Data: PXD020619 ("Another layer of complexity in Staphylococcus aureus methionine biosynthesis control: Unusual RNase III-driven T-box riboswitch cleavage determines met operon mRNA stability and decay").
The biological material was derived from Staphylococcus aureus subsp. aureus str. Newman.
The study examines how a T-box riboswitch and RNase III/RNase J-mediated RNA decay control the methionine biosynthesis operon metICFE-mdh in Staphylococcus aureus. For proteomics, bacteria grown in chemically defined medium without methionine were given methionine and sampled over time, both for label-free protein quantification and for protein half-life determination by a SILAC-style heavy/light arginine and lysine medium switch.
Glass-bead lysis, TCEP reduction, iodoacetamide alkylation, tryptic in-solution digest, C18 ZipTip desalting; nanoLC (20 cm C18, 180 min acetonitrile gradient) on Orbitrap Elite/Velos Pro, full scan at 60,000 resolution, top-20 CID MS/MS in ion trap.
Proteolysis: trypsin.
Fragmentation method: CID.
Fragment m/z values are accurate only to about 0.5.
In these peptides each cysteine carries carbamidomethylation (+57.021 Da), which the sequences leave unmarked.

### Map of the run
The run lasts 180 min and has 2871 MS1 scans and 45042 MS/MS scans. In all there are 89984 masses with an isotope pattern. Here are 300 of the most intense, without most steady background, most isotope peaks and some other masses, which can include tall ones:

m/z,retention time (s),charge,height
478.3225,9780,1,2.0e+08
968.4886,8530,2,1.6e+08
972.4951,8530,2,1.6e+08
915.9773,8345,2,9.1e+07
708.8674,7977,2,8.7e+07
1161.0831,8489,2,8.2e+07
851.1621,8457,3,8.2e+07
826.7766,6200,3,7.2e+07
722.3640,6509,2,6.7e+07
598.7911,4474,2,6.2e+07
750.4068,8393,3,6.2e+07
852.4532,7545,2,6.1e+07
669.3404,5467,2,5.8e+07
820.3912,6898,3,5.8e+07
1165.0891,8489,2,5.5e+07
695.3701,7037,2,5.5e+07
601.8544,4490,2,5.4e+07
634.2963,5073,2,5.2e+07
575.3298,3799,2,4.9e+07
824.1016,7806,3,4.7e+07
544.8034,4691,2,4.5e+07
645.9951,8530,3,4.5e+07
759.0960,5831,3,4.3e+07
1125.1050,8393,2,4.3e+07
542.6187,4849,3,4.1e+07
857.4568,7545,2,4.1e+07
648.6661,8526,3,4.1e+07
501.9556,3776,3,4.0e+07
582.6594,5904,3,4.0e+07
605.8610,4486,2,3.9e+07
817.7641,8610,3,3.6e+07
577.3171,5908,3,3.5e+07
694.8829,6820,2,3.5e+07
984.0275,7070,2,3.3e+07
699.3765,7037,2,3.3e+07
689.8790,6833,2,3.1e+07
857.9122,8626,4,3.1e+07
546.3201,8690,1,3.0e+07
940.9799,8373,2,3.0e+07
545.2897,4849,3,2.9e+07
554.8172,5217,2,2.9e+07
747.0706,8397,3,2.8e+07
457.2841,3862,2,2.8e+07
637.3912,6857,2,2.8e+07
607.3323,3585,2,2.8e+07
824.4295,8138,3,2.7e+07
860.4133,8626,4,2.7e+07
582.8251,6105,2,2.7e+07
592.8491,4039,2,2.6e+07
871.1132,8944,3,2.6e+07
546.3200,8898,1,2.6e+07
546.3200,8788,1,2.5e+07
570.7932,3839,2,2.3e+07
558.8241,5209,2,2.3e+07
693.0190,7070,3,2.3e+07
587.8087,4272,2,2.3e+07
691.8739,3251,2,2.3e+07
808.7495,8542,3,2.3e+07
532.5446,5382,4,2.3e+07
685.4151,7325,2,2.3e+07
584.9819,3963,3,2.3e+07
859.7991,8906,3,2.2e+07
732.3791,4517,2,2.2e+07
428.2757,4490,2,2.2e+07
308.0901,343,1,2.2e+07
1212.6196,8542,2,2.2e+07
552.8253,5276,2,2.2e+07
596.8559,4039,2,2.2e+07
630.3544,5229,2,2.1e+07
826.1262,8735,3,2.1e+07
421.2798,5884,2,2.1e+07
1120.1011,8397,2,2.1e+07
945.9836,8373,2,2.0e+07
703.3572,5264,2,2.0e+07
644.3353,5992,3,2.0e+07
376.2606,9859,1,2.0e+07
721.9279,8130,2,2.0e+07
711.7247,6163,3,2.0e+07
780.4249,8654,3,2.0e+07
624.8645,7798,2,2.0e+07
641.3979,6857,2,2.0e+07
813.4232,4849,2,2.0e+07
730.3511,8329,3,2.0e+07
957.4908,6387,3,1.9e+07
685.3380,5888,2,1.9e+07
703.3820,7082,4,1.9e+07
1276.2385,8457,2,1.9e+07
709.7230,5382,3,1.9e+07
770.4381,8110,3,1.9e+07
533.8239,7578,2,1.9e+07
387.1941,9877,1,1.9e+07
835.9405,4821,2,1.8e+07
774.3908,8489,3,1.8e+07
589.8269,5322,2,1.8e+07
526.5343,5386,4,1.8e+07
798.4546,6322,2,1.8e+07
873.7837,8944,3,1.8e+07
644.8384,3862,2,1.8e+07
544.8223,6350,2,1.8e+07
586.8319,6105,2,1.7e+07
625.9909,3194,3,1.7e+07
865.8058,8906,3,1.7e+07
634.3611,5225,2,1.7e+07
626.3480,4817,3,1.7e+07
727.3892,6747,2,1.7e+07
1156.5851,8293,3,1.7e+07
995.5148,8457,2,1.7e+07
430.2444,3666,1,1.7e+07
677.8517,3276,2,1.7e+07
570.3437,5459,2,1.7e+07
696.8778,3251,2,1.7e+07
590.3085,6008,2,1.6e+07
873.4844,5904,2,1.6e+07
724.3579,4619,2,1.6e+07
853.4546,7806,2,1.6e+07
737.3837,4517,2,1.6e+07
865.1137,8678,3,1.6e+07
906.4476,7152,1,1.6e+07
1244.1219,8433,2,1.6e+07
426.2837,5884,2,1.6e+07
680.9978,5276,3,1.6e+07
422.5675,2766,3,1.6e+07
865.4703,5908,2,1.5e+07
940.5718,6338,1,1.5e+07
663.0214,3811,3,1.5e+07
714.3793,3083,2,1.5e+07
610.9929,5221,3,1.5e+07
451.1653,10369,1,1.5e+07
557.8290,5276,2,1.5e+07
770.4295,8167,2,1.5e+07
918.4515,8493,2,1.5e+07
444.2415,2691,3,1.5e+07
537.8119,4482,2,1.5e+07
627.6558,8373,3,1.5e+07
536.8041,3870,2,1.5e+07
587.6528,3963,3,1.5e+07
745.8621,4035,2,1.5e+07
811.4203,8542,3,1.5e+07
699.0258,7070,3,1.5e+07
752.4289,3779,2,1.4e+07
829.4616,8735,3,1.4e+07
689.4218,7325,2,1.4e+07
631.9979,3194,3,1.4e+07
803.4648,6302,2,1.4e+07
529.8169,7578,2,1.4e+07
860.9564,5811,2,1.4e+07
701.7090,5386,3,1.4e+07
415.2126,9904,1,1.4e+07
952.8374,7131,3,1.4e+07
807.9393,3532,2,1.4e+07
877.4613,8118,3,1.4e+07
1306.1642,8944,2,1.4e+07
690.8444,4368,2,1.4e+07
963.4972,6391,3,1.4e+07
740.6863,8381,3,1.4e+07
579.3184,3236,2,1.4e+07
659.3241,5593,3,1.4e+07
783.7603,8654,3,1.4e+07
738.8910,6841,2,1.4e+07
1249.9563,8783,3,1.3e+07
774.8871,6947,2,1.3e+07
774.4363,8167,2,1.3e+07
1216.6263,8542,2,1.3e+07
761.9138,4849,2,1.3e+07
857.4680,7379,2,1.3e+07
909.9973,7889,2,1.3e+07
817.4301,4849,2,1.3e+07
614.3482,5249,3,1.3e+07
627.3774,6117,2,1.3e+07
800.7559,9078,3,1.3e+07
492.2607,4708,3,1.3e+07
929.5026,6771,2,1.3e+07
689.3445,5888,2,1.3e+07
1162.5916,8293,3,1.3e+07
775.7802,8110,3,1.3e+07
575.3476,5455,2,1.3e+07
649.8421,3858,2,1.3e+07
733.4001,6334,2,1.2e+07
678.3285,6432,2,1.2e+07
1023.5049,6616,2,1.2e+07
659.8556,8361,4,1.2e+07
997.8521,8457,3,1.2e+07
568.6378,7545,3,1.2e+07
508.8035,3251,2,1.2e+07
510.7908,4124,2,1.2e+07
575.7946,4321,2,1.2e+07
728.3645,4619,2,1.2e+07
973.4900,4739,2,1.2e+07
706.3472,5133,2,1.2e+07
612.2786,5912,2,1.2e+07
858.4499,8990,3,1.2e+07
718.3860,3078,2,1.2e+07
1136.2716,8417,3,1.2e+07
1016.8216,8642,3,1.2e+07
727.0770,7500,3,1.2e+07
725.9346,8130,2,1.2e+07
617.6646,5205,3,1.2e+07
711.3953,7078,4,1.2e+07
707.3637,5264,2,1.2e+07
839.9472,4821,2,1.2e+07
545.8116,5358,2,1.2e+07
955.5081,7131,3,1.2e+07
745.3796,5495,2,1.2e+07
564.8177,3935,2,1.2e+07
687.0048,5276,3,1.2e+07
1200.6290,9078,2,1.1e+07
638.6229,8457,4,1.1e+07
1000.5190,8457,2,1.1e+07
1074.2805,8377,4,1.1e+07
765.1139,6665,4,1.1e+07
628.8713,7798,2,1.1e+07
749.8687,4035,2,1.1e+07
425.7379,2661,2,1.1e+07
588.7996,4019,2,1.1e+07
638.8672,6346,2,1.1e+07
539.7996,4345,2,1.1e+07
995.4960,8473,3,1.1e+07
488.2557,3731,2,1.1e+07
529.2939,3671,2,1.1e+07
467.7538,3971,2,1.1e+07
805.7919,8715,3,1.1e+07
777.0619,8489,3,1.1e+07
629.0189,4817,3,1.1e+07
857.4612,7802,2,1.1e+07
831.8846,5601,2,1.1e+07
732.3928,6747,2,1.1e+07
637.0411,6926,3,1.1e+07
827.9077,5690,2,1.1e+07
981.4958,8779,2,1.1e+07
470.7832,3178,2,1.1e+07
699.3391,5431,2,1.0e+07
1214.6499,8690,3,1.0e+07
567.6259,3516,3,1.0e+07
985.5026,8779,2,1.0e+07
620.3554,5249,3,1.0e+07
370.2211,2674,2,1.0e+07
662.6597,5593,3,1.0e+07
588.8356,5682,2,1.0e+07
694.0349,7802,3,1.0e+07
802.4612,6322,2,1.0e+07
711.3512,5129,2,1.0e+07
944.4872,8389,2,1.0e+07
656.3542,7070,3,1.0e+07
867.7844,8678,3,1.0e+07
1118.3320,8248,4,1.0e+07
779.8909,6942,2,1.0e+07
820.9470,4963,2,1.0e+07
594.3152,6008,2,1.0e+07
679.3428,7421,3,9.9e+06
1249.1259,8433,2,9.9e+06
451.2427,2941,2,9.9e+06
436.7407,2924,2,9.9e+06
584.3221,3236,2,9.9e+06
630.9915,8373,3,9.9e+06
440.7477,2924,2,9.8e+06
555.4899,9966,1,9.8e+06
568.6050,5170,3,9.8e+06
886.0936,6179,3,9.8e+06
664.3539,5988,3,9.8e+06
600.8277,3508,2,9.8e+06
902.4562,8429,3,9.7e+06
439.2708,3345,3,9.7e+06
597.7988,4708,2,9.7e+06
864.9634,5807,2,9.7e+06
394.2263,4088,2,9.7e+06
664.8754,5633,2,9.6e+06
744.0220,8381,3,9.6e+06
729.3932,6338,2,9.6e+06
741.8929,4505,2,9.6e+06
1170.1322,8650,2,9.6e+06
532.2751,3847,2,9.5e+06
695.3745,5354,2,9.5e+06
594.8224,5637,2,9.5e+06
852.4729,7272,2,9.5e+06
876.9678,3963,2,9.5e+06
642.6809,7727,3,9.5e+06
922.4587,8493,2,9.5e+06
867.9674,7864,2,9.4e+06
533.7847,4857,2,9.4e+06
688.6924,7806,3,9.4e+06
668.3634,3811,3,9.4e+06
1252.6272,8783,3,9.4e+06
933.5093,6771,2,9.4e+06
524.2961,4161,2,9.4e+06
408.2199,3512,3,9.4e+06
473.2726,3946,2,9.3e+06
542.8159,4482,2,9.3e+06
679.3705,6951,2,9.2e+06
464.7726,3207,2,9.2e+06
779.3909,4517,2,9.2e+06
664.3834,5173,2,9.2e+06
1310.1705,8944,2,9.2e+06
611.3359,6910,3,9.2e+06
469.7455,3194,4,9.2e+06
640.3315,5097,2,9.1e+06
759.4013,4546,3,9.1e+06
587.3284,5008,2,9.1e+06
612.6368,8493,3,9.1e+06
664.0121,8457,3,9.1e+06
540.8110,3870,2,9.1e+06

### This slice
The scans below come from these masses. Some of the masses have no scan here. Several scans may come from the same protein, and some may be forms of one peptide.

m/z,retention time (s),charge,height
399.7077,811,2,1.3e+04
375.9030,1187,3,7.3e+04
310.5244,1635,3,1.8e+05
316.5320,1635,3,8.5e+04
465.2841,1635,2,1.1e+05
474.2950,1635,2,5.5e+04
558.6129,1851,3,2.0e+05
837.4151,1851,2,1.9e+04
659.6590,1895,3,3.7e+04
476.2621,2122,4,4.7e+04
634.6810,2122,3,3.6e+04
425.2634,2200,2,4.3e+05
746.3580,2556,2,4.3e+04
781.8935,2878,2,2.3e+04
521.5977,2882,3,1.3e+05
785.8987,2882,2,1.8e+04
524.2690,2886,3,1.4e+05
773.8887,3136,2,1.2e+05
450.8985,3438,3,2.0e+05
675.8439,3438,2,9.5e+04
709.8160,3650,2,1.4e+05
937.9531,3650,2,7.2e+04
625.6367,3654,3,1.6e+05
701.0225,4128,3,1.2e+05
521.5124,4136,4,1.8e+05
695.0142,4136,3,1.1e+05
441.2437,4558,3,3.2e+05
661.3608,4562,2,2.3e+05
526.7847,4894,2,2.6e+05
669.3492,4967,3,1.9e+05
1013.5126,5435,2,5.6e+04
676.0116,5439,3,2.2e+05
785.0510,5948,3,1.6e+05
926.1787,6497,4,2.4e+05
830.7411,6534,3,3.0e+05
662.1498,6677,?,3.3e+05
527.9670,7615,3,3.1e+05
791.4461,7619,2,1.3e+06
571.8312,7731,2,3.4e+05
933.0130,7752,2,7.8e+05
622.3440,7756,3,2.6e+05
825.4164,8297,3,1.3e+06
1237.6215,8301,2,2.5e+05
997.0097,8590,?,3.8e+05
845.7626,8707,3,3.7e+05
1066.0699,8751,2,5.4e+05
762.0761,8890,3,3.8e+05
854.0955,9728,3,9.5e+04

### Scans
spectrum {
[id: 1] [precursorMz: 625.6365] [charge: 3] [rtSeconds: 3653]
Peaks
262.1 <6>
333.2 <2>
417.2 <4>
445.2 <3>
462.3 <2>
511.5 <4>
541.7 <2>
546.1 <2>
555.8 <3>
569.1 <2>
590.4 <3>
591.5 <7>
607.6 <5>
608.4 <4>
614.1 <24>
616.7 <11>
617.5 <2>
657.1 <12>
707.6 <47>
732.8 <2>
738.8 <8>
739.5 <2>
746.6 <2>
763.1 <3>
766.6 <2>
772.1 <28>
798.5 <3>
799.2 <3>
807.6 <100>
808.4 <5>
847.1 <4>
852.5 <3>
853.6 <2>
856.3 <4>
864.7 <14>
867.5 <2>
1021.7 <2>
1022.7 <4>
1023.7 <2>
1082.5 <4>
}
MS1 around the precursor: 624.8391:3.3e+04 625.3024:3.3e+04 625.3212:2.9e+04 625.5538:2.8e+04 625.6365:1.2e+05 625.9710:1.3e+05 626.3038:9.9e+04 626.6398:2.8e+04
Proposed peptide: FNAETMAYQTDKGTGIK, probability 0.99
From: Haloacid dehalogenase-like hydrolase (NWMN_2054, A0A0H3K9Q4)
Peak assignments:
b2	262.1
b3	333.2
b4-NH3	445.2
b4	462.3
y10 2+	555.8
y11 2+	591.5
y12 2+	657.1
y13 2+	707.6
y14 2+	772.1
y15-H2O 2+	798.5
y15 2+	807.6
y16 2+ or b16 2+	864.7

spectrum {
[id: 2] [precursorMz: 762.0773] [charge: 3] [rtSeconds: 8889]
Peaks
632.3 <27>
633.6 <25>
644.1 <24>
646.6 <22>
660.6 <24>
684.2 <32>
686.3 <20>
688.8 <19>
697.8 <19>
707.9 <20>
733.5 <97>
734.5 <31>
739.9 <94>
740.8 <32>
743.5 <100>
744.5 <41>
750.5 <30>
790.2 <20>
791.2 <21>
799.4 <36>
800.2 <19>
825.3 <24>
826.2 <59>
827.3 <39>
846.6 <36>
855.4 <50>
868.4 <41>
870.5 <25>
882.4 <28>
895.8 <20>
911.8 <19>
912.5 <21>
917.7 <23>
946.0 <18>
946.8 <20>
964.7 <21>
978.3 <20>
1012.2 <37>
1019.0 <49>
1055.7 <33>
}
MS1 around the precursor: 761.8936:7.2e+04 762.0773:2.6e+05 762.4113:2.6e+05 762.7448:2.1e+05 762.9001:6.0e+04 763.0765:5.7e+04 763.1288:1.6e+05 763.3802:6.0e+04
Proposed peptide: GVTVEEAIAQLQQAITEQLSR, probability 0.90
From: Cyclic-di-AMP phosphodiesterase (NWMN_0013, A0A0H3K601)
Peak assignments:
y5	632.3
y11 2+	644.1
b7	686.3
y12 2+	707.9
y6	733.5
y6 iso1	734.5
y13 2+	743.5
b8	799.4
y7	846.6
b9	870.5
y8	917.7
b18-H2O 2+	946.8
y17 2+	964.7
b19 2+	1012.2
b20 2+	1055.7

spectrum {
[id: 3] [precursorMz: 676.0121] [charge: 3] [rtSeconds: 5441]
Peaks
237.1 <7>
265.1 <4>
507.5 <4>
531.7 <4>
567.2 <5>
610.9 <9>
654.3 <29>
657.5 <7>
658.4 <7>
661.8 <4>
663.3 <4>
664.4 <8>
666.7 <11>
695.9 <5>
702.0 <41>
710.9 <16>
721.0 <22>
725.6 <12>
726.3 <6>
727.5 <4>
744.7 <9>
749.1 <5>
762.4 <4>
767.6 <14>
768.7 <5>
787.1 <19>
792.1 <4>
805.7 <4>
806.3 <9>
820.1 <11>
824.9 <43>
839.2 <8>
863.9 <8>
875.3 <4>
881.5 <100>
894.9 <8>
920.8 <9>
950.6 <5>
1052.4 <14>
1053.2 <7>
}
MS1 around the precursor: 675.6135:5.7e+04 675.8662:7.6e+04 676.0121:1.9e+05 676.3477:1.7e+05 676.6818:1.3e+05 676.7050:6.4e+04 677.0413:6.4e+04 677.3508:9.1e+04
Proposed peptide: TYIDLLSSASSQNVGHAPR(+10), probability 0.90
From: (S)-3-amino-2-methylpropionate transaminase (NWMN_2501, A0A0H3KF96)
Peak assignments:
a2	237.1
b2	265.1
y10 2+	531.7
y11 2+	567.2
y12 2+	610.9
y13 2+	654.3
y14-H2O 2+	702.0
y14 2+	710.9
y15 2+	767.6
b7	806.3
y16 2+	824.9
b17-H2O 2+	863.9
y17 2+	881.5

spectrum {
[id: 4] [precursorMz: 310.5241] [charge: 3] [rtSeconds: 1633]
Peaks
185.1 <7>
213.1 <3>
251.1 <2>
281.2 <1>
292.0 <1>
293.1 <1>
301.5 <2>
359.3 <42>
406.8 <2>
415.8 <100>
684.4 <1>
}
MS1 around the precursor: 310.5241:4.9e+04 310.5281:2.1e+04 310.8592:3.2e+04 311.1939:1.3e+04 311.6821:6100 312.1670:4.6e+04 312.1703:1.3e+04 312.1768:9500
Proposed peptide: VLRPSMVK, probability 0.99
From: Protein GrpE (grpE, A6QHC4)
Peak assignments:
b2	213.1
y6 2+	359.3
y7 2+	415.8
b6	684.4

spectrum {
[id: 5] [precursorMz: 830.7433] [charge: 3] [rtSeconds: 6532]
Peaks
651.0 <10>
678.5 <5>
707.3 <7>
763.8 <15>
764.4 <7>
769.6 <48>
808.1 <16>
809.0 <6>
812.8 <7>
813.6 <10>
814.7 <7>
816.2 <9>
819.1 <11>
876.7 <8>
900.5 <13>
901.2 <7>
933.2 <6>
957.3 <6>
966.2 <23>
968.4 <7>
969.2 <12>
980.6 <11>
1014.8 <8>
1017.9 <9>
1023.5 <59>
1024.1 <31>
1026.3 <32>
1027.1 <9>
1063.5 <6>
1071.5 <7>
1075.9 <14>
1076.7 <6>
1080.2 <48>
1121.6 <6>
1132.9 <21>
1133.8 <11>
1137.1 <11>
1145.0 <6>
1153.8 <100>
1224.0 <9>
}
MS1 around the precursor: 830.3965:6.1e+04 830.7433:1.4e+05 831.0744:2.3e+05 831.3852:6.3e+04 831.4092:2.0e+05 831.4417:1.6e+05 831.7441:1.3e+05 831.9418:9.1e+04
Proposed peptide: AIFLDMDGTILHENNQASTYTK(+8), probability 0.90
From: Haloacid dehalogenase-like hydrolase (NWMN_2054, A0A0H3K9Q4)
Peak assignments:
y11 2+	651.0
y6	678.5
y12 2+	707.3
y13 2+ or y20-H2O 3+	763.8
y20 3+	769.6
y16 2+	900.5
y17 2+	966.2
y18 2+	1023.5
y19 2+	1080.2
y20 2+	1153.8

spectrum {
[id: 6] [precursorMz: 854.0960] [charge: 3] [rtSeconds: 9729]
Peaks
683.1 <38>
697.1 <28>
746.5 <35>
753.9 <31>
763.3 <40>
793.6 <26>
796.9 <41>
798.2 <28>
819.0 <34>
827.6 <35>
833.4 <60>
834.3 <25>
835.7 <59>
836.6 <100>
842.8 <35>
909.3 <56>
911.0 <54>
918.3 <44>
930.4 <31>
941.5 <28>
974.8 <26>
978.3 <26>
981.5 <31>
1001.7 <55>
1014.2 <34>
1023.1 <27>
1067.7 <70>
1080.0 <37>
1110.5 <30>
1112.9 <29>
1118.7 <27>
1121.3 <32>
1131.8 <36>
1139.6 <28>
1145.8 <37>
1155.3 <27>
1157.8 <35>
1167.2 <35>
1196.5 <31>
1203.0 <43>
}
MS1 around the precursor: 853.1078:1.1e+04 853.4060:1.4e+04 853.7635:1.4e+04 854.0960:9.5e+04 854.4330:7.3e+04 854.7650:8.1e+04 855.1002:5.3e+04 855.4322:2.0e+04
Proposed peptide: NIADILEMTVEEATQFFENIPK(+8), probability 0.35
From: UvrABC system protein A (uvrA, P63382), if the peptide is right
Peak assignments:
b9	1001.7
y9	1131.8
b20 2+	1155.3
y20 2+	1167.2
y10	1203.0

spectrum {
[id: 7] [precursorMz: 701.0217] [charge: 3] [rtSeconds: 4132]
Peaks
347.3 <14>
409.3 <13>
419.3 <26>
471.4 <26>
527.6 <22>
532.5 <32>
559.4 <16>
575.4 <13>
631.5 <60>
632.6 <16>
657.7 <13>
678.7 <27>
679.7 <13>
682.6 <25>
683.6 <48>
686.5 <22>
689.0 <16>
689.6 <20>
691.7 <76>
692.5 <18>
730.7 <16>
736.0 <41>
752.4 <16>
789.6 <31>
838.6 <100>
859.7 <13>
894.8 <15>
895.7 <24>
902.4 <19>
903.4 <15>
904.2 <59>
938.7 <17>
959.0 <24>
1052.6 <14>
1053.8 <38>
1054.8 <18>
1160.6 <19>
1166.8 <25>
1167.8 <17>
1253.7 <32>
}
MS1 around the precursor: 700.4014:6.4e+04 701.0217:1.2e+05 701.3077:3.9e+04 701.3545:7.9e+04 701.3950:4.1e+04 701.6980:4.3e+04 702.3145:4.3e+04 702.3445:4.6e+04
Proposed peptide: YMNDEK(+8)IEEPNVVLPHR(+10), probability 0.99
From: Catabolite control protein A (ccpA, P67655)
Peak assignments:
b3	409.3
y3	419.3
y8 2+	471.4
y4	532.5
y5	631.5
y5 iso1	632.6
b11 2+	686.5
y6	730.7
b12 2+	736.0
y13 2+	789.6
b7	902.4
y15 2+	904.2
b16 2+	959.0
b9	1160.6

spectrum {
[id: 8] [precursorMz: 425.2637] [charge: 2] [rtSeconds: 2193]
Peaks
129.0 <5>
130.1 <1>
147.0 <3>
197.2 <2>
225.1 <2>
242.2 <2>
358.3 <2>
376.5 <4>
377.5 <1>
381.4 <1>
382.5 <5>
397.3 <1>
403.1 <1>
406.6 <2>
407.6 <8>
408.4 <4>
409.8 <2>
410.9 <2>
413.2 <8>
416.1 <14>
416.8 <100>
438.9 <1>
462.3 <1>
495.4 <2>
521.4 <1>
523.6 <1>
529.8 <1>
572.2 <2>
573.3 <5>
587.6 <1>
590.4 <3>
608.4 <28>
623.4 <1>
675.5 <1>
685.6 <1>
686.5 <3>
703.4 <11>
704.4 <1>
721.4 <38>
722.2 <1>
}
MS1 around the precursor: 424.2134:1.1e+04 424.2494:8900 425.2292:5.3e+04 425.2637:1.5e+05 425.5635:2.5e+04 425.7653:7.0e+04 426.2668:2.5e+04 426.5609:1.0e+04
Proposed peptide: KLSNFLK, probability 0.99
From: Polyribonucleotide nucleotidyltransferase (NWMN_0470, A0A0H3K746)
Peak assignments:
y1-H2O	129.0
y1	147.0
b2-NH3	225.1
precursor-H2O 2+	416.1
b5-NH3	573.3
y5	608.4
b6-NH3	686.5
b6	703.4
y6	721.4

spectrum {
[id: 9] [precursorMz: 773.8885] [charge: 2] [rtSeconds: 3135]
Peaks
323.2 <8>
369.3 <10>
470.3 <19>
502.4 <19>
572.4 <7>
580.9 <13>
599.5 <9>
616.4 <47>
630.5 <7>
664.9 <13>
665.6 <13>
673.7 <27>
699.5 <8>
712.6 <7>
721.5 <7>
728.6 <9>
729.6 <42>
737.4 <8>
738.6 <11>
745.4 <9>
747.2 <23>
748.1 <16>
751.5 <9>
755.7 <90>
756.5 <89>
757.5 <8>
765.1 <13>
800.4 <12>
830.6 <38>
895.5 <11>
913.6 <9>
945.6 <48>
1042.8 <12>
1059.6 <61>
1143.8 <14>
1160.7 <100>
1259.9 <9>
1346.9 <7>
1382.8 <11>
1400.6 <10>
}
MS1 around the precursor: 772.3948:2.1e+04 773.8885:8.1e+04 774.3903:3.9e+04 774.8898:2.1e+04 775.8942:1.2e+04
Proposed peptide: EASVTNDTLNNQIK, probability 0.99
From: D-aminoacyl-tRNA deacylase (dtd, A6QHH5)
Peak assignments:
b4-H2O	369.3
b5-H2O	470.3
y4	502.4
y10 2+	580.9
y5	616.4
y11 2+	630.5
y12-H2O 2+	664.9
b7-H2O	699.5
y6-NH3	712.6
y6	729.6
precursor-H2O 2+	765.1
b8-H2O	800.4
y7	830.6
b9-H2O	913.6
y8	945.6
y9	1059.6
y10	1160.7
y11	1259.9
y12	1346.9
b13-H2O	1382.8
b13	1400.6

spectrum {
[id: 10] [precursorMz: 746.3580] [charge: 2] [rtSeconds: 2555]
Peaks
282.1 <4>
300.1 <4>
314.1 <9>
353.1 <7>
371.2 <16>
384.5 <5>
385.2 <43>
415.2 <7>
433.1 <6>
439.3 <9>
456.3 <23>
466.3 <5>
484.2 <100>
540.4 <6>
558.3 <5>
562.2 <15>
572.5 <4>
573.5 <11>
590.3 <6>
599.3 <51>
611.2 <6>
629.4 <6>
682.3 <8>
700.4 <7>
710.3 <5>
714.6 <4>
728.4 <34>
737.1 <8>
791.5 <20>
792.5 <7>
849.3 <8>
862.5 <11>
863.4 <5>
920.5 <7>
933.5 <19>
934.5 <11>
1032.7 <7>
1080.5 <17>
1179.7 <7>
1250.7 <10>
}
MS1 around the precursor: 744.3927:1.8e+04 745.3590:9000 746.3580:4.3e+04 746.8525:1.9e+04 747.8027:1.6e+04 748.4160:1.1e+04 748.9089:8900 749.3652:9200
Proposed peptide: LQAVCAVCGSSSSR(+10), probability 0.55
From: Thymidine kinase (tdk, P65230), if the peptide is right
Peak assignments:
a4	384.5
y6-NH3	573.5
y6	590.3
a7	714.6
precursor-H2O 2+	737.1
y8	849.3
y9	920.5
y10	1080.5
y11	1179.7
y12	1250.7

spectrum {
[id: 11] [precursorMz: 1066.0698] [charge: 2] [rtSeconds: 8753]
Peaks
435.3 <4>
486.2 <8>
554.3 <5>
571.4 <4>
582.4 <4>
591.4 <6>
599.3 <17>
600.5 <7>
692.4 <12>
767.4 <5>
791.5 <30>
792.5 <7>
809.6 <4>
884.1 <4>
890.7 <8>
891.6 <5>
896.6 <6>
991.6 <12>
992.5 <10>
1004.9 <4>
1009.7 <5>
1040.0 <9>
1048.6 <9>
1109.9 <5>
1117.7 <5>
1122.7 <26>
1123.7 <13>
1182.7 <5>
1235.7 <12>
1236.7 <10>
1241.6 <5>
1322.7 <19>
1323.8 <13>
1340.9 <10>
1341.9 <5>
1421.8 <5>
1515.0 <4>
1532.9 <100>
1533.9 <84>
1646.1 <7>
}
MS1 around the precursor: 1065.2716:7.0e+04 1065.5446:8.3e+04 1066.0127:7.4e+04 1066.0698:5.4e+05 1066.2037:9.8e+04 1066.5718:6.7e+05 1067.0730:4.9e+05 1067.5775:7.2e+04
Proposed peptide: GVDVDIPLSIMTVVTGVSGSGK, probability 0.99
From: a variant or close relative of UvrABC system protein A (uvrA, P63382)
Peak assignments:
y5	435.3
b5	486.2
a6	571.4
b6-NH3	582.4
y7	591.4
b6	599.3
b6 iso1	600.5
y8	692.4
y9 or b8-H2O	791.5
b8	809.6
y10	890.7
y10 iso1	891.6
b9	896.6
y11 or b10-H2O	991.6
b10	1009.7
y12	1122.7
y12 iso1	1123.7
y13	1235.7
y13 iso1	1236.7
b12	1241.6
y14	1322.7
y14 iso1	1323.8
b13	1340.9
b13 iso1	1341.9
b14-H2O	1421.8
y16-H2O	1515.0
y16	1532.9
y16 iso1	1533.9
y17	1646.1

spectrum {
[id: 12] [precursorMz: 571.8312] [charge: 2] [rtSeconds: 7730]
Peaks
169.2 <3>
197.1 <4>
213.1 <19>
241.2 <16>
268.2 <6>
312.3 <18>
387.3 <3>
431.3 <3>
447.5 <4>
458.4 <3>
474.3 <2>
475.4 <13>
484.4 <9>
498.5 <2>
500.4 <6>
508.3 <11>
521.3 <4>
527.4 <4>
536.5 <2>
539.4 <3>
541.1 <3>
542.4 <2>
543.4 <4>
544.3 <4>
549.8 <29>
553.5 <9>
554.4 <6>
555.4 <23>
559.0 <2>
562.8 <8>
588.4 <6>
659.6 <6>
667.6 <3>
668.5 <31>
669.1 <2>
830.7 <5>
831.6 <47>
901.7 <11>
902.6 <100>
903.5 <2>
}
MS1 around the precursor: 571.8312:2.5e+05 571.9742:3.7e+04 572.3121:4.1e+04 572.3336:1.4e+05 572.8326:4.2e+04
Proposed peptide: unidentified

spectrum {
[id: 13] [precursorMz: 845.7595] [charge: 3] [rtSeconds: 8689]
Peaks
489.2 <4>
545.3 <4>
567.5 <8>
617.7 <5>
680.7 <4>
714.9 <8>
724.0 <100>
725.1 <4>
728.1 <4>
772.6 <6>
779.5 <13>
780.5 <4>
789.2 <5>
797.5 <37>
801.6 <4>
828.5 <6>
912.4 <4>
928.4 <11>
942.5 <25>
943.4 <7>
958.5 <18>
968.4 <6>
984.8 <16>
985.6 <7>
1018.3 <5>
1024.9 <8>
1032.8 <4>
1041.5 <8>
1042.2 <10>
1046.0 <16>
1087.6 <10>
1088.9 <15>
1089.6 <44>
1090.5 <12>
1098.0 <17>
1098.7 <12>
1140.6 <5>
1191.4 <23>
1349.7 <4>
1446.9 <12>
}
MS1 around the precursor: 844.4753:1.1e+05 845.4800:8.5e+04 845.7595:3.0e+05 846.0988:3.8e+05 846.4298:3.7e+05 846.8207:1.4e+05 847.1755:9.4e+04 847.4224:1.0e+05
Proposed peptide: K(+8)GDVEEIYFPDFEDYILLWK(+8), probability 0.99
From: Uncharacterized N-acetyltransferase SAV1176 (SAV1176, Q931T2) (or a close relative)
Peak assignments:
b9 2+	545.3
y4	567.5
y5	680.7
y11-H2O 2+	714.9
y11 2+	724.0
b7	779.5
y12 2+	797.5
b15 2+	928.4
b8	942.5
b8 iso1	943.4
y7	958.5
b17 2+	1041.5
y8	1087.6
b9	1089.6
b9 iso1	1090.5
b18 2+	1098.0
b19 2+ or y19-H2O 2+	1191.4
y10	1349.7
y11	1446.9

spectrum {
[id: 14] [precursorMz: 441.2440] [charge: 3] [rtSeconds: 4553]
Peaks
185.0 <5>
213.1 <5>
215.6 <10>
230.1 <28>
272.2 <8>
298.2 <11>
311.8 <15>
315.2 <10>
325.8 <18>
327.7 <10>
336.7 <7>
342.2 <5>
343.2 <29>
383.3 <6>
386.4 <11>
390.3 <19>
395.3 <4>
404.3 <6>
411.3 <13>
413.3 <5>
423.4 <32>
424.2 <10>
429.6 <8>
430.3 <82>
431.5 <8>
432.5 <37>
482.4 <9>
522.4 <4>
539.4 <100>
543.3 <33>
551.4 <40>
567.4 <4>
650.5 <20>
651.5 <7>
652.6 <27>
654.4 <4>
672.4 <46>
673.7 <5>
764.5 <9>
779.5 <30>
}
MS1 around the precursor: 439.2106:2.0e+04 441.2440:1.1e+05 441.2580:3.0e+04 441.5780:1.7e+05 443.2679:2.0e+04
Proposed peptide: KFGAFVELPEGK, probability 0.90
From: Polyribonucleotide nucleotidyltransferase (NWMN_0470, A0A0H3K746)
Peak assignments:
y4 2+	215.6
y5 2+	272.2
b3-H2O or y3-H2O	315.2
b6 2+	325.8
y6-H2O 2+	327.7
y6 2+	336.7
y7 2+ or b4-H2O	386.4
b7 2+	390.3
b4	404.3
y4-NH3	413.3
y4	430.3
y4 iso1	431.5
y5	543.3
b5	551.4
b6	650.5
b6 iso1	651.5
y6-H2O	654.4
y6	672.4
b7	779.5

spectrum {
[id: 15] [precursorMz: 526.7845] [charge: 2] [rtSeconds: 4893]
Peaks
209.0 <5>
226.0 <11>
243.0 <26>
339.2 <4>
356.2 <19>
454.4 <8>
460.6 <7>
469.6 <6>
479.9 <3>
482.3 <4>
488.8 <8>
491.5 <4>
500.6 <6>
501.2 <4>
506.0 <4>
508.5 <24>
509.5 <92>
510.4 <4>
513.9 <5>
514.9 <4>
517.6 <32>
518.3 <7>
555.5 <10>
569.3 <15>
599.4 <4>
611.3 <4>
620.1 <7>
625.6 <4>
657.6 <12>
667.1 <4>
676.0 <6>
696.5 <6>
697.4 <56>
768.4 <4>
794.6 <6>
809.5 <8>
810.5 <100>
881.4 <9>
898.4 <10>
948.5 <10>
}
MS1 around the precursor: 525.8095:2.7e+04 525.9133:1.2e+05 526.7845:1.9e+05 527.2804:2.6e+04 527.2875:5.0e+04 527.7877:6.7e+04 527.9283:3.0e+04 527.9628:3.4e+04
Proposed peptide: NQIQDWIK(+8), probability 0.99
From: Pseudouridine synthase (NWMN_1108, A0A0H3K874)
Peak assignments:
b2-NH3	226.0
b2	243.0
b3-NH3	339.2
b3	356.2
y3	454.4
precursor-H2O 2+	517.6
y4	569.3
b5	599.4
y5	697.4
b6-NH3	768.4
y6	810.5
b7-NH3	881.4
b7	898.4

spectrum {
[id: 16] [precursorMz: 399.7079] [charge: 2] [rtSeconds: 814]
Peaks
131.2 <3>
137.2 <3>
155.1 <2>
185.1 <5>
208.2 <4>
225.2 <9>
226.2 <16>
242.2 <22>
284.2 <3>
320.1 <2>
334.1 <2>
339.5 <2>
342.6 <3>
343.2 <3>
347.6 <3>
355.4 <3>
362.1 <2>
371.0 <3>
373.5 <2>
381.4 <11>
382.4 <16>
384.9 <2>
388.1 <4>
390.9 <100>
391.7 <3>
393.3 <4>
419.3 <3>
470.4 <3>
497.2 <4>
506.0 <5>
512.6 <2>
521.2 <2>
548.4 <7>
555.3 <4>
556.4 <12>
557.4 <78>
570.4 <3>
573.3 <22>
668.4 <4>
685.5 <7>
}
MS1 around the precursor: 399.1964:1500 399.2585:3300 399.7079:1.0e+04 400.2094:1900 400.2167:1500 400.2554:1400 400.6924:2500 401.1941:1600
Proposed peptide: IQEDASK(+8), probability 0.95
From: Phage minor structural protein (NWMN_0304, A0A0H3K6T3)
Peak assignments:
y1-H2O	137.2
y1	155.1
b2-NH3 or y2-NH3	225.2
y2 or b2	242.2
precursor-H2O 2+	390.9
y5	557.4
y6-NH3	668.4
y6	685.5

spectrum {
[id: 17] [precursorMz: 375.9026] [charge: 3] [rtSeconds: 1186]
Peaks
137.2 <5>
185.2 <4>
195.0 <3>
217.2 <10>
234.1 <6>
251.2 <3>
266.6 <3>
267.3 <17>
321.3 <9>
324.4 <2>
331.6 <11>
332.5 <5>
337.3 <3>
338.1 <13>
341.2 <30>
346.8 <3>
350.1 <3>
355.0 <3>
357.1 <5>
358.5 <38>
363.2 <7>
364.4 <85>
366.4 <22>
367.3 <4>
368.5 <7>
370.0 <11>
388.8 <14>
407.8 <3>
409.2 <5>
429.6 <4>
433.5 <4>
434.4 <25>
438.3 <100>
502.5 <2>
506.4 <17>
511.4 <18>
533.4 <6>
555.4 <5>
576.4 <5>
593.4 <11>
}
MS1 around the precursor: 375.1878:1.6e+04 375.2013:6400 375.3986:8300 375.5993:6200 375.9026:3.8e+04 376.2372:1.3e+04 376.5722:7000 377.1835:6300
Proposed peptide: NK(+8)VNEVIK(+8)R(+10), probability 0.99
From: Catabolite control protein A (ccpA, P67655)
Peak assignments:
y1	185.2
b2	251.2
y4 2+	267.3
y2	321.3
y5 2+	331.6
b6 2+	346.8
precursor-H2O 3+	370.0
y6 2+	388.8
y3	434.4
y7 2+	438.3
y8 2+	506.4
y4	533.4
b5	593.4

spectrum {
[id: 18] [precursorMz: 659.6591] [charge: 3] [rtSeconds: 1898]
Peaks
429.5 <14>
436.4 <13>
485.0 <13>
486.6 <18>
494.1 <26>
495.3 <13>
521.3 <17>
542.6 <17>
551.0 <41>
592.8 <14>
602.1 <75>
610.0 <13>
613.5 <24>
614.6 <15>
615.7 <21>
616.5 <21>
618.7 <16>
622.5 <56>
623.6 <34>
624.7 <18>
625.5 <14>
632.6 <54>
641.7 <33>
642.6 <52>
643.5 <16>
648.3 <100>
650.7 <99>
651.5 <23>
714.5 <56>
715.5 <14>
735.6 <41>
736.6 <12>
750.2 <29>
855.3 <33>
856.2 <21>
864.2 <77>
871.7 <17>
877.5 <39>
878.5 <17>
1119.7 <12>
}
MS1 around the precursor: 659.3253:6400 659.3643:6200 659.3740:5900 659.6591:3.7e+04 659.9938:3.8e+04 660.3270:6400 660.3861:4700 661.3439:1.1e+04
Proposed peptide: NK(+8)VEHIENQYTSQENK(+8), probability 0.99
From: Cell-division initiation protein (divIC, A0A0H3K6E6)
Peak assignments:
b12 3+	485.0
b9 2+	551.0
y5	613.5
b5	616.5
b10 2+	632.6
y6	714.5
y6 iso1	715.5
y12 2+	750.2
b14 2+	855.3
y14 2+	864.2
y7	877.5
y7 iso1	878.5
y9	1119.7

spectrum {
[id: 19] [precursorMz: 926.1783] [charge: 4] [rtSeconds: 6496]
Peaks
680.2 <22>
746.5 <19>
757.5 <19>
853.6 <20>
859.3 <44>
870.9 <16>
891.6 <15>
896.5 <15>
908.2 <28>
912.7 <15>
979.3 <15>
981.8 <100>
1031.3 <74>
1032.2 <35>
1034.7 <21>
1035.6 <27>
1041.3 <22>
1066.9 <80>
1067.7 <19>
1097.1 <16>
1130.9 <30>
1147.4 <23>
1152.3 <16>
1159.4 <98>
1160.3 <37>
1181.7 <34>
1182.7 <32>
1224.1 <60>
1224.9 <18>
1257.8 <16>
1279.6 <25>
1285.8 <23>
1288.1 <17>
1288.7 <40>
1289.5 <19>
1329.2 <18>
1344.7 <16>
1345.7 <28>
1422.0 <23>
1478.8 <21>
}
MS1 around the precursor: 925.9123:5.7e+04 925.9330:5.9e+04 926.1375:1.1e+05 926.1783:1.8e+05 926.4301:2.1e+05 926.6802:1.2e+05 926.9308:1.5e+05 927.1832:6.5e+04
Proposed peptide: TEGEAFDPNIHQAVVQDDNPDFESGEITQELQK with an M+1 precursor, probability 0.40; alternatively TEGEAFDPNIHQAVVQDDN(deam)PDFESGEITQELQK, probability 0.10
From: Protein GrpE (grpE, A6QHC4), if the peptide is right
Peak assignments, taking the likeliest candidate:
y6	746.5
y7	859.3
b19 2+	1041.3
b21 2+	1147.4
y21 2+	1181.7
b26 2+	1422.0

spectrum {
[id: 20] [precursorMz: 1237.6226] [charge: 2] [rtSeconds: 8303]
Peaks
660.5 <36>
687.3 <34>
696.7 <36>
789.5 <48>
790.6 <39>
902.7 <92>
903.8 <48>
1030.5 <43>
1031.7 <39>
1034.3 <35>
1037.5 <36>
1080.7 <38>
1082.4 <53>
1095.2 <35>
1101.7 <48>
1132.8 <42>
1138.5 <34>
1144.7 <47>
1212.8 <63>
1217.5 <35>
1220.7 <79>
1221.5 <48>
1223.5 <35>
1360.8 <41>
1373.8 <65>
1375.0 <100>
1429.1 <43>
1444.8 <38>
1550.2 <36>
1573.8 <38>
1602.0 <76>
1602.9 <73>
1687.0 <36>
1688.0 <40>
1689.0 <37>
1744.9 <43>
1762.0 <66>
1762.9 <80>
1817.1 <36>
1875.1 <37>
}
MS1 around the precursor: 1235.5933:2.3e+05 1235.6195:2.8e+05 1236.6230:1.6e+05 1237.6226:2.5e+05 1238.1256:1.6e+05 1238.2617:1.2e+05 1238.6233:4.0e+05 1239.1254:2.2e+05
Proposed peptide: SLLSEAICNLDNNQIETLQYK(+8), probability 0.85
From: Glutamyl-aminopeptidase (NWMN_1638, A0A0H3KH34)
Peak assignments:
y5	660.5
y11 2+	687.3
y6	789.5
y7	902.7
y7 iso1	903.8
b10	1101.7
y9	1144.7
y11	1373.8
b13	1444.8

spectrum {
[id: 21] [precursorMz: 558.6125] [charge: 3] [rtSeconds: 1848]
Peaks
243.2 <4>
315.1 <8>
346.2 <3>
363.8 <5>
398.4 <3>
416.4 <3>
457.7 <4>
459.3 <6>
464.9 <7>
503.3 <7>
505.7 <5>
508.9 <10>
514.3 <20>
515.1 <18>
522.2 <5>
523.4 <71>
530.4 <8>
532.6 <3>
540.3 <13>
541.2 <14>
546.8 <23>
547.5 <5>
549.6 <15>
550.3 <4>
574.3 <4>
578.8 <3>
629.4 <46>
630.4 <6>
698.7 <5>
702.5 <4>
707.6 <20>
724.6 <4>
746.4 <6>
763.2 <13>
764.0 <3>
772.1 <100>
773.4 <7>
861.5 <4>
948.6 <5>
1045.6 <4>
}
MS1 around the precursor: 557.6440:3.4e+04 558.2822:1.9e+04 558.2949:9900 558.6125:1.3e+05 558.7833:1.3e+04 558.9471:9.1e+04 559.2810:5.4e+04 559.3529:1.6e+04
Proposed peptide: AHHIVAPSDNNKEEL, probability 0.99
From: Thymidine kinase (tdk, P65230)
Peak assignments:
b3	346.2
b7 2+	363.8
b4	459.3
b9 2+	464.9
y9-H2O 2+	514.3
y9 2+	523.4
a5	530.4
b5-H2O	540.3
b11 2+	578.8
b6	629.4
b6 iso1	630.4
b13 2+	707.6
y6	746.4
b14-H2O 2+	763.2
b14 2+	772.1
y7	861.5
y8	948.6
y9	1045.6

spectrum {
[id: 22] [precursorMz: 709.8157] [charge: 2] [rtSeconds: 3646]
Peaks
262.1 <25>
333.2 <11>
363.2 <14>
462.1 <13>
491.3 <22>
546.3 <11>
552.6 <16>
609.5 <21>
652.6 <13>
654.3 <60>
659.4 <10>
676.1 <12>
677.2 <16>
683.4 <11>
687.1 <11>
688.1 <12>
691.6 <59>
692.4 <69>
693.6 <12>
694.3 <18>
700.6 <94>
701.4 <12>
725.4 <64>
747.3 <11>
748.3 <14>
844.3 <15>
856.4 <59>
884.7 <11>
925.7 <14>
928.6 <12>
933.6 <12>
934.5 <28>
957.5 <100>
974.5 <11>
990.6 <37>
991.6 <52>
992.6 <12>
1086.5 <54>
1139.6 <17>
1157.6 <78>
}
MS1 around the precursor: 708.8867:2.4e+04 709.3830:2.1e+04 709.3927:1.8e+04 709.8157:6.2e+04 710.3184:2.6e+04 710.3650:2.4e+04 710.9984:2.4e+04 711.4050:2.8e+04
Proposed peptide: FNAETMAYQTDK, probability 0.99
From: Haloacid dehalogenase-like hydrolase (NWMN_2054, A0A0H3K9Q4)
Peak assignments:
y2 or b2	262.1
b3	333.2
y3 or y6 2+	363.2
b4	462.1
y4	491.3
b5-NH3	546.3
y5	654.3
b6-NH3	677.2
b6	694.3
precursor-H2O 2+	700.6
y6	725.4
b7-H2O	747.3
b7-NH3	748.3
y7	856.4
y8	957.5
y9	1086.5
b10-H2O or y10-H2O	1139.6
y10	1157.6

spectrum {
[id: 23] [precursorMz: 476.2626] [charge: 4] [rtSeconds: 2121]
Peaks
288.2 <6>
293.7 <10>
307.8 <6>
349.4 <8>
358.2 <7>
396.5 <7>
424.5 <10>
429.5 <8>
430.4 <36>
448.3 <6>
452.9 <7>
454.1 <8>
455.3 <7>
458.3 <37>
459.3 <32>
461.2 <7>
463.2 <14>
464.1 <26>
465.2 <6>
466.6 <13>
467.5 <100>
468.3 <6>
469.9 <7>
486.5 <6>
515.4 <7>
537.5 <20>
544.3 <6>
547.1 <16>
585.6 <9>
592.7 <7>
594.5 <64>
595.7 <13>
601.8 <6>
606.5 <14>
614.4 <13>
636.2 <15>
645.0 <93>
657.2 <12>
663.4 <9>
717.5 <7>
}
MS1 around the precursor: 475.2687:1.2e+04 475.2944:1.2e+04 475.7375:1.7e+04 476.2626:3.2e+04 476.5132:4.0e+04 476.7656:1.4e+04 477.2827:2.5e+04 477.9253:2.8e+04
Proposed peptide: VKEASVTNDTLNNQIKK, probability 0.90
From: D-aminoacyl-tRNA deacylase (dtd, A6QHH5)
Peak assignments:
y11 3+	430.4
y9 2+	537.5
y10 2+	594.5
b6	614.4
y11 2+	645.0

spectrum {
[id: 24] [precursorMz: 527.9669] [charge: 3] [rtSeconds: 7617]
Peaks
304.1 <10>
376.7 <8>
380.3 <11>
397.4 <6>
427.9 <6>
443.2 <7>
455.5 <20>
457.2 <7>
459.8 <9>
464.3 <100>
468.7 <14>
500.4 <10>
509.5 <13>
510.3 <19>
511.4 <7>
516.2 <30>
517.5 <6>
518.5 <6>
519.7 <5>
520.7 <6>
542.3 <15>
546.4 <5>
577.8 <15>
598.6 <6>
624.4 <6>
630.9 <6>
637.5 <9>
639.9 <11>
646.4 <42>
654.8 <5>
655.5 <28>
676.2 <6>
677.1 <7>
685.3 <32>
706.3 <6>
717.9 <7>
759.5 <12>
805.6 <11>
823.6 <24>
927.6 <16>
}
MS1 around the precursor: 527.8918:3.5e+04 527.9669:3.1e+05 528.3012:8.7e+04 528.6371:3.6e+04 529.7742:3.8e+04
Proposed peptide: VLTDILPAIDNIER, probability 0.99
From: Protein GrpE (grpE, A6QHC4)
Peak assignments:
y2	304.1
b7 2+	376.7
y6 2+	380.3
y8-H2O 2+	455.5
b9-H2O 2+	459.8
y8 2+	464.3
b9 2+	468.7
b10-H2O 2+	517.5
b5	542.3
y10 2+	577.8
b12-H2O 2+	630.9
b6-H2O	637.5
b12 2+	639.9
y5	646.4
b6	655.5
y12 2+	685.3
y6	759.5
b8-H2O	805.6
b8	823.6
y8	927.6

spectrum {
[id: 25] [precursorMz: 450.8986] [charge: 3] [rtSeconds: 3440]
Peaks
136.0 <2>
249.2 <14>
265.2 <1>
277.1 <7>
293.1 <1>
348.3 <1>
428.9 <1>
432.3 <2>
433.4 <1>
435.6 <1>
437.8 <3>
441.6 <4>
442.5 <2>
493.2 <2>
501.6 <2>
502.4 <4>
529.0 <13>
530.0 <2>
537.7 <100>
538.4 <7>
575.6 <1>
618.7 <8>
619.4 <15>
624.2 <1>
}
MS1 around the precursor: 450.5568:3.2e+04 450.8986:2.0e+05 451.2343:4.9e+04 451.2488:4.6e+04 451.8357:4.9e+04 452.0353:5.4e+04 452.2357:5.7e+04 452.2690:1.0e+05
Proposed peptide: LYAEFENYK(+8)R(+10), probability 0.99
From: Protein GrpE (grpE, A6QHC4)
Peak assignments:
a2	249.2
b2	277.1
y6 2+	437.8
y7-H2O 2+	493.2
y7 2+	502.4
y8-H2O 2+	529.0
y8 2+	537.7
y9 2+	619.4

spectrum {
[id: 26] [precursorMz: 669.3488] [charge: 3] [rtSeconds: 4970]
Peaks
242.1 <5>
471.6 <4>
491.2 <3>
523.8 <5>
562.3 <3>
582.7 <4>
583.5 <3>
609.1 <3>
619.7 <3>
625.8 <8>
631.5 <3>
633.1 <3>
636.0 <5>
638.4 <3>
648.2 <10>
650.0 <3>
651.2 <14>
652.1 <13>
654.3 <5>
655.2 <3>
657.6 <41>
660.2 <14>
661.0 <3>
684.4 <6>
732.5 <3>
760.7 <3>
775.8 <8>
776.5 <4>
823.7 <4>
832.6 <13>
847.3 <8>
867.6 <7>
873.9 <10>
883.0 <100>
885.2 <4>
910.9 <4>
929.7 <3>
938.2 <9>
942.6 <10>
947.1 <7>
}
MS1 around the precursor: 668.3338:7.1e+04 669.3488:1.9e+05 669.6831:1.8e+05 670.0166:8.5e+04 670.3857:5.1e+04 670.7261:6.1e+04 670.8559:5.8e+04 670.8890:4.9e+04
Proposed peptide: IQTLTELHGAPGFEEEVK(+8), probability 0.85
From: Glutamyl-aminopeptidase (NWMN_1638, A0A0H3KH34)
Peak assignments:
b2	242.1
y17-H2O 3+	625.8
y14 2+	775.8
y15 2+	832.6
y16-H2O 2+	873.9
y16 2+	883.0
y17-H2O 2+	938.2
y8	942.6
y17 2+	947.1

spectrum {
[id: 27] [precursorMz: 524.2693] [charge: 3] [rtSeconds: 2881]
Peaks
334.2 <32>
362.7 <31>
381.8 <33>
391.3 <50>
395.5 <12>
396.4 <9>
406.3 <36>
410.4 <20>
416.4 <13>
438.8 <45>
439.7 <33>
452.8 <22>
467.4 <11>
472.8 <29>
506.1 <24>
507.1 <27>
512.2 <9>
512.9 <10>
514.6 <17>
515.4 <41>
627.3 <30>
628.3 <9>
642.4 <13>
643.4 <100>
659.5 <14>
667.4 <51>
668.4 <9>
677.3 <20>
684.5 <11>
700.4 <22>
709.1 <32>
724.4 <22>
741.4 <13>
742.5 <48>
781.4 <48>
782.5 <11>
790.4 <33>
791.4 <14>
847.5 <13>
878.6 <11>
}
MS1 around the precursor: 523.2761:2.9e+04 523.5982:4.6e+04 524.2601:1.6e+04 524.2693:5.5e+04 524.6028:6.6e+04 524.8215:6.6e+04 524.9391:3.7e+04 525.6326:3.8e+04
Proposed peptide: IAHAYAYGGPNMAVK(+8), probability 0.90
From: Cell envelope-related transcriptional attenuator (NWMN_2211, A0A0H3KIE3)
Peak assignments:
y6 2+	334.2
y7 2+	362.7
y8 2+	391.3
b9 2+	452.8
y9 2+	472.8
b6	627.3
b6 iso1	628.3
b13 2+	659.5
y6	667.4
y6 iso1	668.4
b14 2+	709.1
y7	724.4
y8	781.4
y8 iso1	782.5
b7	790.4
b7 iso1	791.4
b8	847.5

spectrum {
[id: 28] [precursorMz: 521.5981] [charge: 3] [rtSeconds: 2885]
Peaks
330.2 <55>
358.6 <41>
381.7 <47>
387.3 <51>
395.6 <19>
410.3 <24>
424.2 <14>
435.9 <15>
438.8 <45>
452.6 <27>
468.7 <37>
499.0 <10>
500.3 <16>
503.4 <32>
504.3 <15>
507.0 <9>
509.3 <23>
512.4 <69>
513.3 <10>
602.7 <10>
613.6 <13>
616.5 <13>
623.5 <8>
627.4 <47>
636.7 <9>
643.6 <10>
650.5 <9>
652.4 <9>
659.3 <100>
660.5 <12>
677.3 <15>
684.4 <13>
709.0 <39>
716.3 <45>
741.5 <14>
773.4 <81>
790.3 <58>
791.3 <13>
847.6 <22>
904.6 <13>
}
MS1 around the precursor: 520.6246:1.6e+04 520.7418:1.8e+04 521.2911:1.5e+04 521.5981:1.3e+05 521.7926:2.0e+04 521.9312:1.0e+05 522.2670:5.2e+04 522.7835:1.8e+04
Relative to scan 27, the neutral mass is about 8.01 Da lighter. Shared peaks include that scan's b6, b7, b9 2+ and b14 2+. Shifted by that mass, divided by the ion's charge: that scan's y6 to 659.3, y6 2+ to 330.2, y7 to 716.3, y7 2+ to 358.6, y8 to 773.4.
Proposed peptide: IAHAYAYGGPNMAVK, probability 0.99
From: Cell envelope-related transcriptional attenuator (NWMN_2211, A0A0H3KIE3)
Peak assignments:
y6 2+	330.2
y7 2+	358.6
y8 2+	387.3
b7 2+	395.6
b8 2+	424.2
b9 2+	452.6
y9 2+	468.7
b6	627.4
b13-H2O 2+	650.5
y6	659.3
y6 iso1	660.5
b14 2+	709.0
y7	716.3
y8	773.4
b7	790.3
b7 iso1	791.3
b9	904.6

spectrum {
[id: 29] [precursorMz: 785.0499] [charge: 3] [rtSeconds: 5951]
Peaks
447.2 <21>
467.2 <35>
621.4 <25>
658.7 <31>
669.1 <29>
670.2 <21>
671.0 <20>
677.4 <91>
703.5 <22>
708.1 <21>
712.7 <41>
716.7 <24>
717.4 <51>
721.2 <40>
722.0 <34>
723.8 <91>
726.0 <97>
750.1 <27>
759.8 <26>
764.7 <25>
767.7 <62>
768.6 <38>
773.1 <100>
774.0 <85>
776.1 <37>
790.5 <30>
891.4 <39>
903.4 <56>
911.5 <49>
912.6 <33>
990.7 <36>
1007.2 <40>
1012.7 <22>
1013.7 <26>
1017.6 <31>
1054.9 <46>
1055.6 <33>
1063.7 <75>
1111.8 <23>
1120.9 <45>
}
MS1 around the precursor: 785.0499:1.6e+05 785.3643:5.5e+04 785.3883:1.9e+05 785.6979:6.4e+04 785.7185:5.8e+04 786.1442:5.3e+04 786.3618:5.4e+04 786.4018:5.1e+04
Proposed peptide: INLNLHQEDDGSNILTEYEK(+8), probability 0.90
From: tRNA (guanine-N(7)-)-methyltransferase (trmB, A6QHT1)
Peak assignments:
y3	447.2
b12 2+	669.1
y5	677.4
b13 2+	726.0
y6	790.5
y7	903.4
y17 2+	1007.2
y8	1017.6
y18 2+	1063.7
y19-H2O 2+	1111.8
y19 2+	1120.9

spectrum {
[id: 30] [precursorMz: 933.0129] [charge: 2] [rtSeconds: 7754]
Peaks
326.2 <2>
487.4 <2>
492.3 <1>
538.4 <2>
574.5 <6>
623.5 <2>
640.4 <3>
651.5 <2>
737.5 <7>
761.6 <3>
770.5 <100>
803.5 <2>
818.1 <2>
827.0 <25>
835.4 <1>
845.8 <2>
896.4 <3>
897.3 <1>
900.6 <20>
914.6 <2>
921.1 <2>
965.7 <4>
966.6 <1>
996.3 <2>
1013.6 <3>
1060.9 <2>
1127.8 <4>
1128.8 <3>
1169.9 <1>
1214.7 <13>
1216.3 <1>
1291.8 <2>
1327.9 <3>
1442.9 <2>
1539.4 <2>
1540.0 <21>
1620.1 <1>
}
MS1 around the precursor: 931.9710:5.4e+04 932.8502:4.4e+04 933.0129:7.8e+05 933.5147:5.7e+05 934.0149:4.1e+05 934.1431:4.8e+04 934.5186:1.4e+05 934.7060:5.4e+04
Proposed peptide: VIIPDISNIYYSQLAR, probability 0.99
From: Catabolite control protein A (ccpA, P67655)
Peak assignments:
y4	487.4
y5	574.5
b6	651.5
y6	737.5
y13-H2O 2+	761.6
y13 2+	770.5
y14 2+	827.0
y7	900.6
b9	965.7
b9 iso1	966.6
y8	1013.6
y9	1127.8
y10	1214.7
b11	1291.8
y11	1327.9
y13	1540.0
b14	1620.1

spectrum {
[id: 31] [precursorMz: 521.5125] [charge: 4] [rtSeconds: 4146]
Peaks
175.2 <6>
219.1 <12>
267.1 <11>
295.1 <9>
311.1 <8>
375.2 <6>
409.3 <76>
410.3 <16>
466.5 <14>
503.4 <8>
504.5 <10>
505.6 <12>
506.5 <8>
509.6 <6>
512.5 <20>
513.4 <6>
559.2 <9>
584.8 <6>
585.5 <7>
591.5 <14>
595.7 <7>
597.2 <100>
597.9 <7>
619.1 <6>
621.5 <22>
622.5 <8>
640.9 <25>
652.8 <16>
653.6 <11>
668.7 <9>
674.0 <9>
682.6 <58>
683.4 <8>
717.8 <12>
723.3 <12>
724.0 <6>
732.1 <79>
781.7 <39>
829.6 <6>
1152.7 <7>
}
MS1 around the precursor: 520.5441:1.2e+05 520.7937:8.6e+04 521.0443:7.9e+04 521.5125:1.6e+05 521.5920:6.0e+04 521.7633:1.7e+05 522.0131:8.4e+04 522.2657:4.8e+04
Proposed peptide: YMNDEKIEEPNVVLPHR, probability 0.99
From: Catabolite control protein A (ccpA, P67655)
Peak assignments:
y1	175.2
a2	267.1
b2	295.1
y3 or b3	409.3
y8 2+	466.5
b8-H2O 2+	503.4
y4-H2O	504.5
b8 2+	512.5
y14 3+	559.2
y10 2+	595.7
y15 3+	597.2
y5	621.5
y5 iso1	622.5
y16 3+	640.9
b11 2+	682.6
b12 2+	732.1
b13 2+	781.7
b9	1152.7

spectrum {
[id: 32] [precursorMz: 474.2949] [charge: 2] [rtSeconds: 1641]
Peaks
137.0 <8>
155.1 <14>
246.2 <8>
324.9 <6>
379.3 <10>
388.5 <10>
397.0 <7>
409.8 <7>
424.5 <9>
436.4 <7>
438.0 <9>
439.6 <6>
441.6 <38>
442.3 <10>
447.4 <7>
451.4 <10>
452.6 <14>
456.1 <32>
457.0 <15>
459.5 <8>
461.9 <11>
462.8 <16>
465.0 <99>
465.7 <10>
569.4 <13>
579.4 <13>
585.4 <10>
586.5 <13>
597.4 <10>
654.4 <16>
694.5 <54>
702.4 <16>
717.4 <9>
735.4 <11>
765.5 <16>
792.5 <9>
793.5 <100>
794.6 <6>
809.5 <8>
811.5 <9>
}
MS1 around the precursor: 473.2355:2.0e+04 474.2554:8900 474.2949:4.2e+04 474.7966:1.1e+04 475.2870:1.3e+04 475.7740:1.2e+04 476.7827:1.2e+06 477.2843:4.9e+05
Proposed peptide: VLR(+10)PSMVK(+8), probability 0.99
From: Protein GrpE (grpE, A6QHC4)
Peak assignments:
y1-H2O	137.0
y1	155.1
b3	379.3
precursor-H2O 2+	465.0
y5	569.4
b6	694.5
y6-H2O	717.4
y6	735.4
a7	765.5
b7	793.5
b7 iso1	794.6

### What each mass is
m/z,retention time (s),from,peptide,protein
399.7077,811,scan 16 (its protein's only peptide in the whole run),IQEDASK(+8),Phage minor structural protein (A0A0H3K6T3) (rests on one peptide)
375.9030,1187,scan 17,NK(+8)VNEVIK(+8)R(+10),ccpA
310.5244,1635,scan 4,VLRPSMVK,grpE
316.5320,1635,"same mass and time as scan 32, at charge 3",VLR(+10)PSMVK(+8),grpE
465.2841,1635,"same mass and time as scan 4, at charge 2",VLRPSMVK,grpE
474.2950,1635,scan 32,VLR(+10)PSMVK(+8),grpE
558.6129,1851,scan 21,AHHIVAPSDNNKEEL,tdk
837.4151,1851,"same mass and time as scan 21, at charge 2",AHHIVAPSDNNKEEL,tdk
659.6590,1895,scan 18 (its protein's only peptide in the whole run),NK(+8)VEHIENQYTSQENK(+8),divIC (rests on one peptide)
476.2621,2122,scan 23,VKEASVTNDTLNNQIKK,dtd
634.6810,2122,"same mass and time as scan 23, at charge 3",VKEASVTNDTLNNQIKK,dtd
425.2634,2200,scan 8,KLSNFLK,Polyribonucleotide nucleotidyltransferase (A0A0H3K746)
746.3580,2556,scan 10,LQAVCAVCGSSSSR(+10) (uncertain),"tdk, if the peptide is right"
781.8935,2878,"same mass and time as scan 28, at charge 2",IAHAYAYGGPNMAVK,Cell envelope-related transcriptional attenuator (A0A0H3KIE3)
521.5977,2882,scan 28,IAHAYAYGGPNMAVK,Cell envelope-related transcriptional attenuator (A0A0H3KIE3)
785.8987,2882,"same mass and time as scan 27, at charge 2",IAHAYAYGGPNMAVK(+8),Cell envelope-related transcriptional attenuator (A0A0H3KIE3)
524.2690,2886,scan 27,IAHAYAYGGPNMAVK(+8),Cell envelope-related transcriptional attenuator (A0A0H3KIE3)
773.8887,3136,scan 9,EASVTNDTLNNQIK,dtd
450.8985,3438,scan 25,LYAEFENYK(+8)R(+10),grpE
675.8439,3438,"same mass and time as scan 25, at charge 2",LYAEFENYK(+8)R(+10),grpE
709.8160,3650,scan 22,FNAETMAYQTDK,Haloacid dehalogenase-like hydrolase (A0A0H3K9Q4)
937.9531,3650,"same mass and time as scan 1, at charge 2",FNAETMAYQTDKGTGIK,Haloacid dehalogenase-like hydrolase (A0A0H3K9Q4)
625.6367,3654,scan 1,FNAETMAYQTDKGTGIK,Haloacid dehalogenase-like hydrolase (A0A0H3K9Q4)
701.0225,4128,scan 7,YMNDEK(+8)IEEPNVVLPHR(+10),ccpA
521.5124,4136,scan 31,YMNDEKIEEPNVVLPHR,ccpA
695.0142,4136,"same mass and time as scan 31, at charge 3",YMNDEKIEEPNVVLPHR,ccpA
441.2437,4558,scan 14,KFGAFVELPEGK,Polyribonucleotide nucleotidyltransferase (A0A0H3K746)
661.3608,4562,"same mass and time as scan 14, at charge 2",KFGAFVELPEGK,Polyribonucleotide nucleotidyltransferase (A0A0H3K746)
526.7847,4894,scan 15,NQIQDWIK(+8),Pseudouridine synthase (A0A0H3K874)
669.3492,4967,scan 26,IQTLTELHGAPGFEEEVK(+8),Glutamyl-aminopeptidase (A0A0H3KH34)
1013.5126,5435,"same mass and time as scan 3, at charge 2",TYIDLLSSASSQNVGHAPR(+10),(S)-3-amino-2-methylpropionate transaminase (A0A0H3KF96)
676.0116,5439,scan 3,TYIDLLSSASSQNVGHAPR(+10),(S)-3-amino-2-methylpropionate transaminase (A0A0H3KF96)
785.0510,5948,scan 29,INLNLHQEDDGSNILTEYEK(+8),trmB
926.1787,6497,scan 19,TEGEAFDPNIHQAVVQDDNPDFESGEITQELQK with an M+1 precursor (only a guess),"grpE, if the peptide is right"
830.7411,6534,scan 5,AIFLDMDGTILHENNQASTYTK(+8),Haloacid dehalogenase-like hydrolase (A0A0H3K9Q4)
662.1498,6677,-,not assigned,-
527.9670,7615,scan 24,VLTDILPAIDNIER,grpE
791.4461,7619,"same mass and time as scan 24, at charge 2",VLTDILPAIDNIER,grpE
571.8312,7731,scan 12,not assigned,-
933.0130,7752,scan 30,VIIPDISNIYYSQLAR,ccpA
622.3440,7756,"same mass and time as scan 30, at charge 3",VIIPDISNIYYSQLAR,ccpA
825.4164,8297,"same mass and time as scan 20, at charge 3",SLLSEAICNLDNNQIETLQYK(+8),Glutamyl-aminopeptidase (A0A0H3KH34)
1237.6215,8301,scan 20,SLLSEAICNLDNNQIETLQYK(+8),Glutamyl-aminopeptidase (A0A0H3KH34)
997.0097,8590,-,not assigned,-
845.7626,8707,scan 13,K(+8)GDVEEIYFPDFEDYILLWK(+8),SAV1176 (or a close relative)
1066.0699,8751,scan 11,GVDVDIPLSIMTVVTGVSGSGK,a variant or close relative of uvrA
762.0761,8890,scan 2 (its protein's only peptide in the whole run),GVTVEEAIAQLQQAITEQLSR,Cyclic-di-AMP phosphodiesterase (A0A0H3K601) (rests on one peptide)
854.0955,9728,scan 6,NIADILEMTVEEATQFFENIPK(+8) (only a guess),"uvrA, if the peptide is right"

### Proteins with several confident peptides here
- Scans 1, 5 and 22: 3 peptides of Haloacid dehalogenase-like hydrolase (NWMN_2054, A0A0H3K9Q4). These scans cover residues 6-27 and 199-215 of its 285 residues.
- Scans 4, 24, 25 and 32: 3 peptides of Protein GrpE (grpE, A6QHC4). These scans cover residues 80-89, 106-119 and 198-205 of its 208 residues. Scan 19 may belong here too.
- Scans 7, 17, 30 and 31: 3 peptides of Catabolite control protein A (ccpA, P67655). These scans cover residues 35-43, 65-80 and 305-321 of its 329 residues.
- Scans 8 and 14: 2 peptides of Polyribonucleotide nucleotidyltransferase (NWMN_0470, A0A0H3K746). These scans cover residues 18-29 and 103-109 of its 133 residues.
- Scans 9 and 23: 2 peptides of D-aminoacyl-tRNA deacylase (dtd, A6QHH5). These scans cover residues 8-24 of its 150 residues.
- Scans 20 and 26: 2 peptides of Glutamyl-aminopeptidase (NWMN_1638, A0A0H3KH34). These scans cover residues 12-29 and 338-358 of its 358 residues.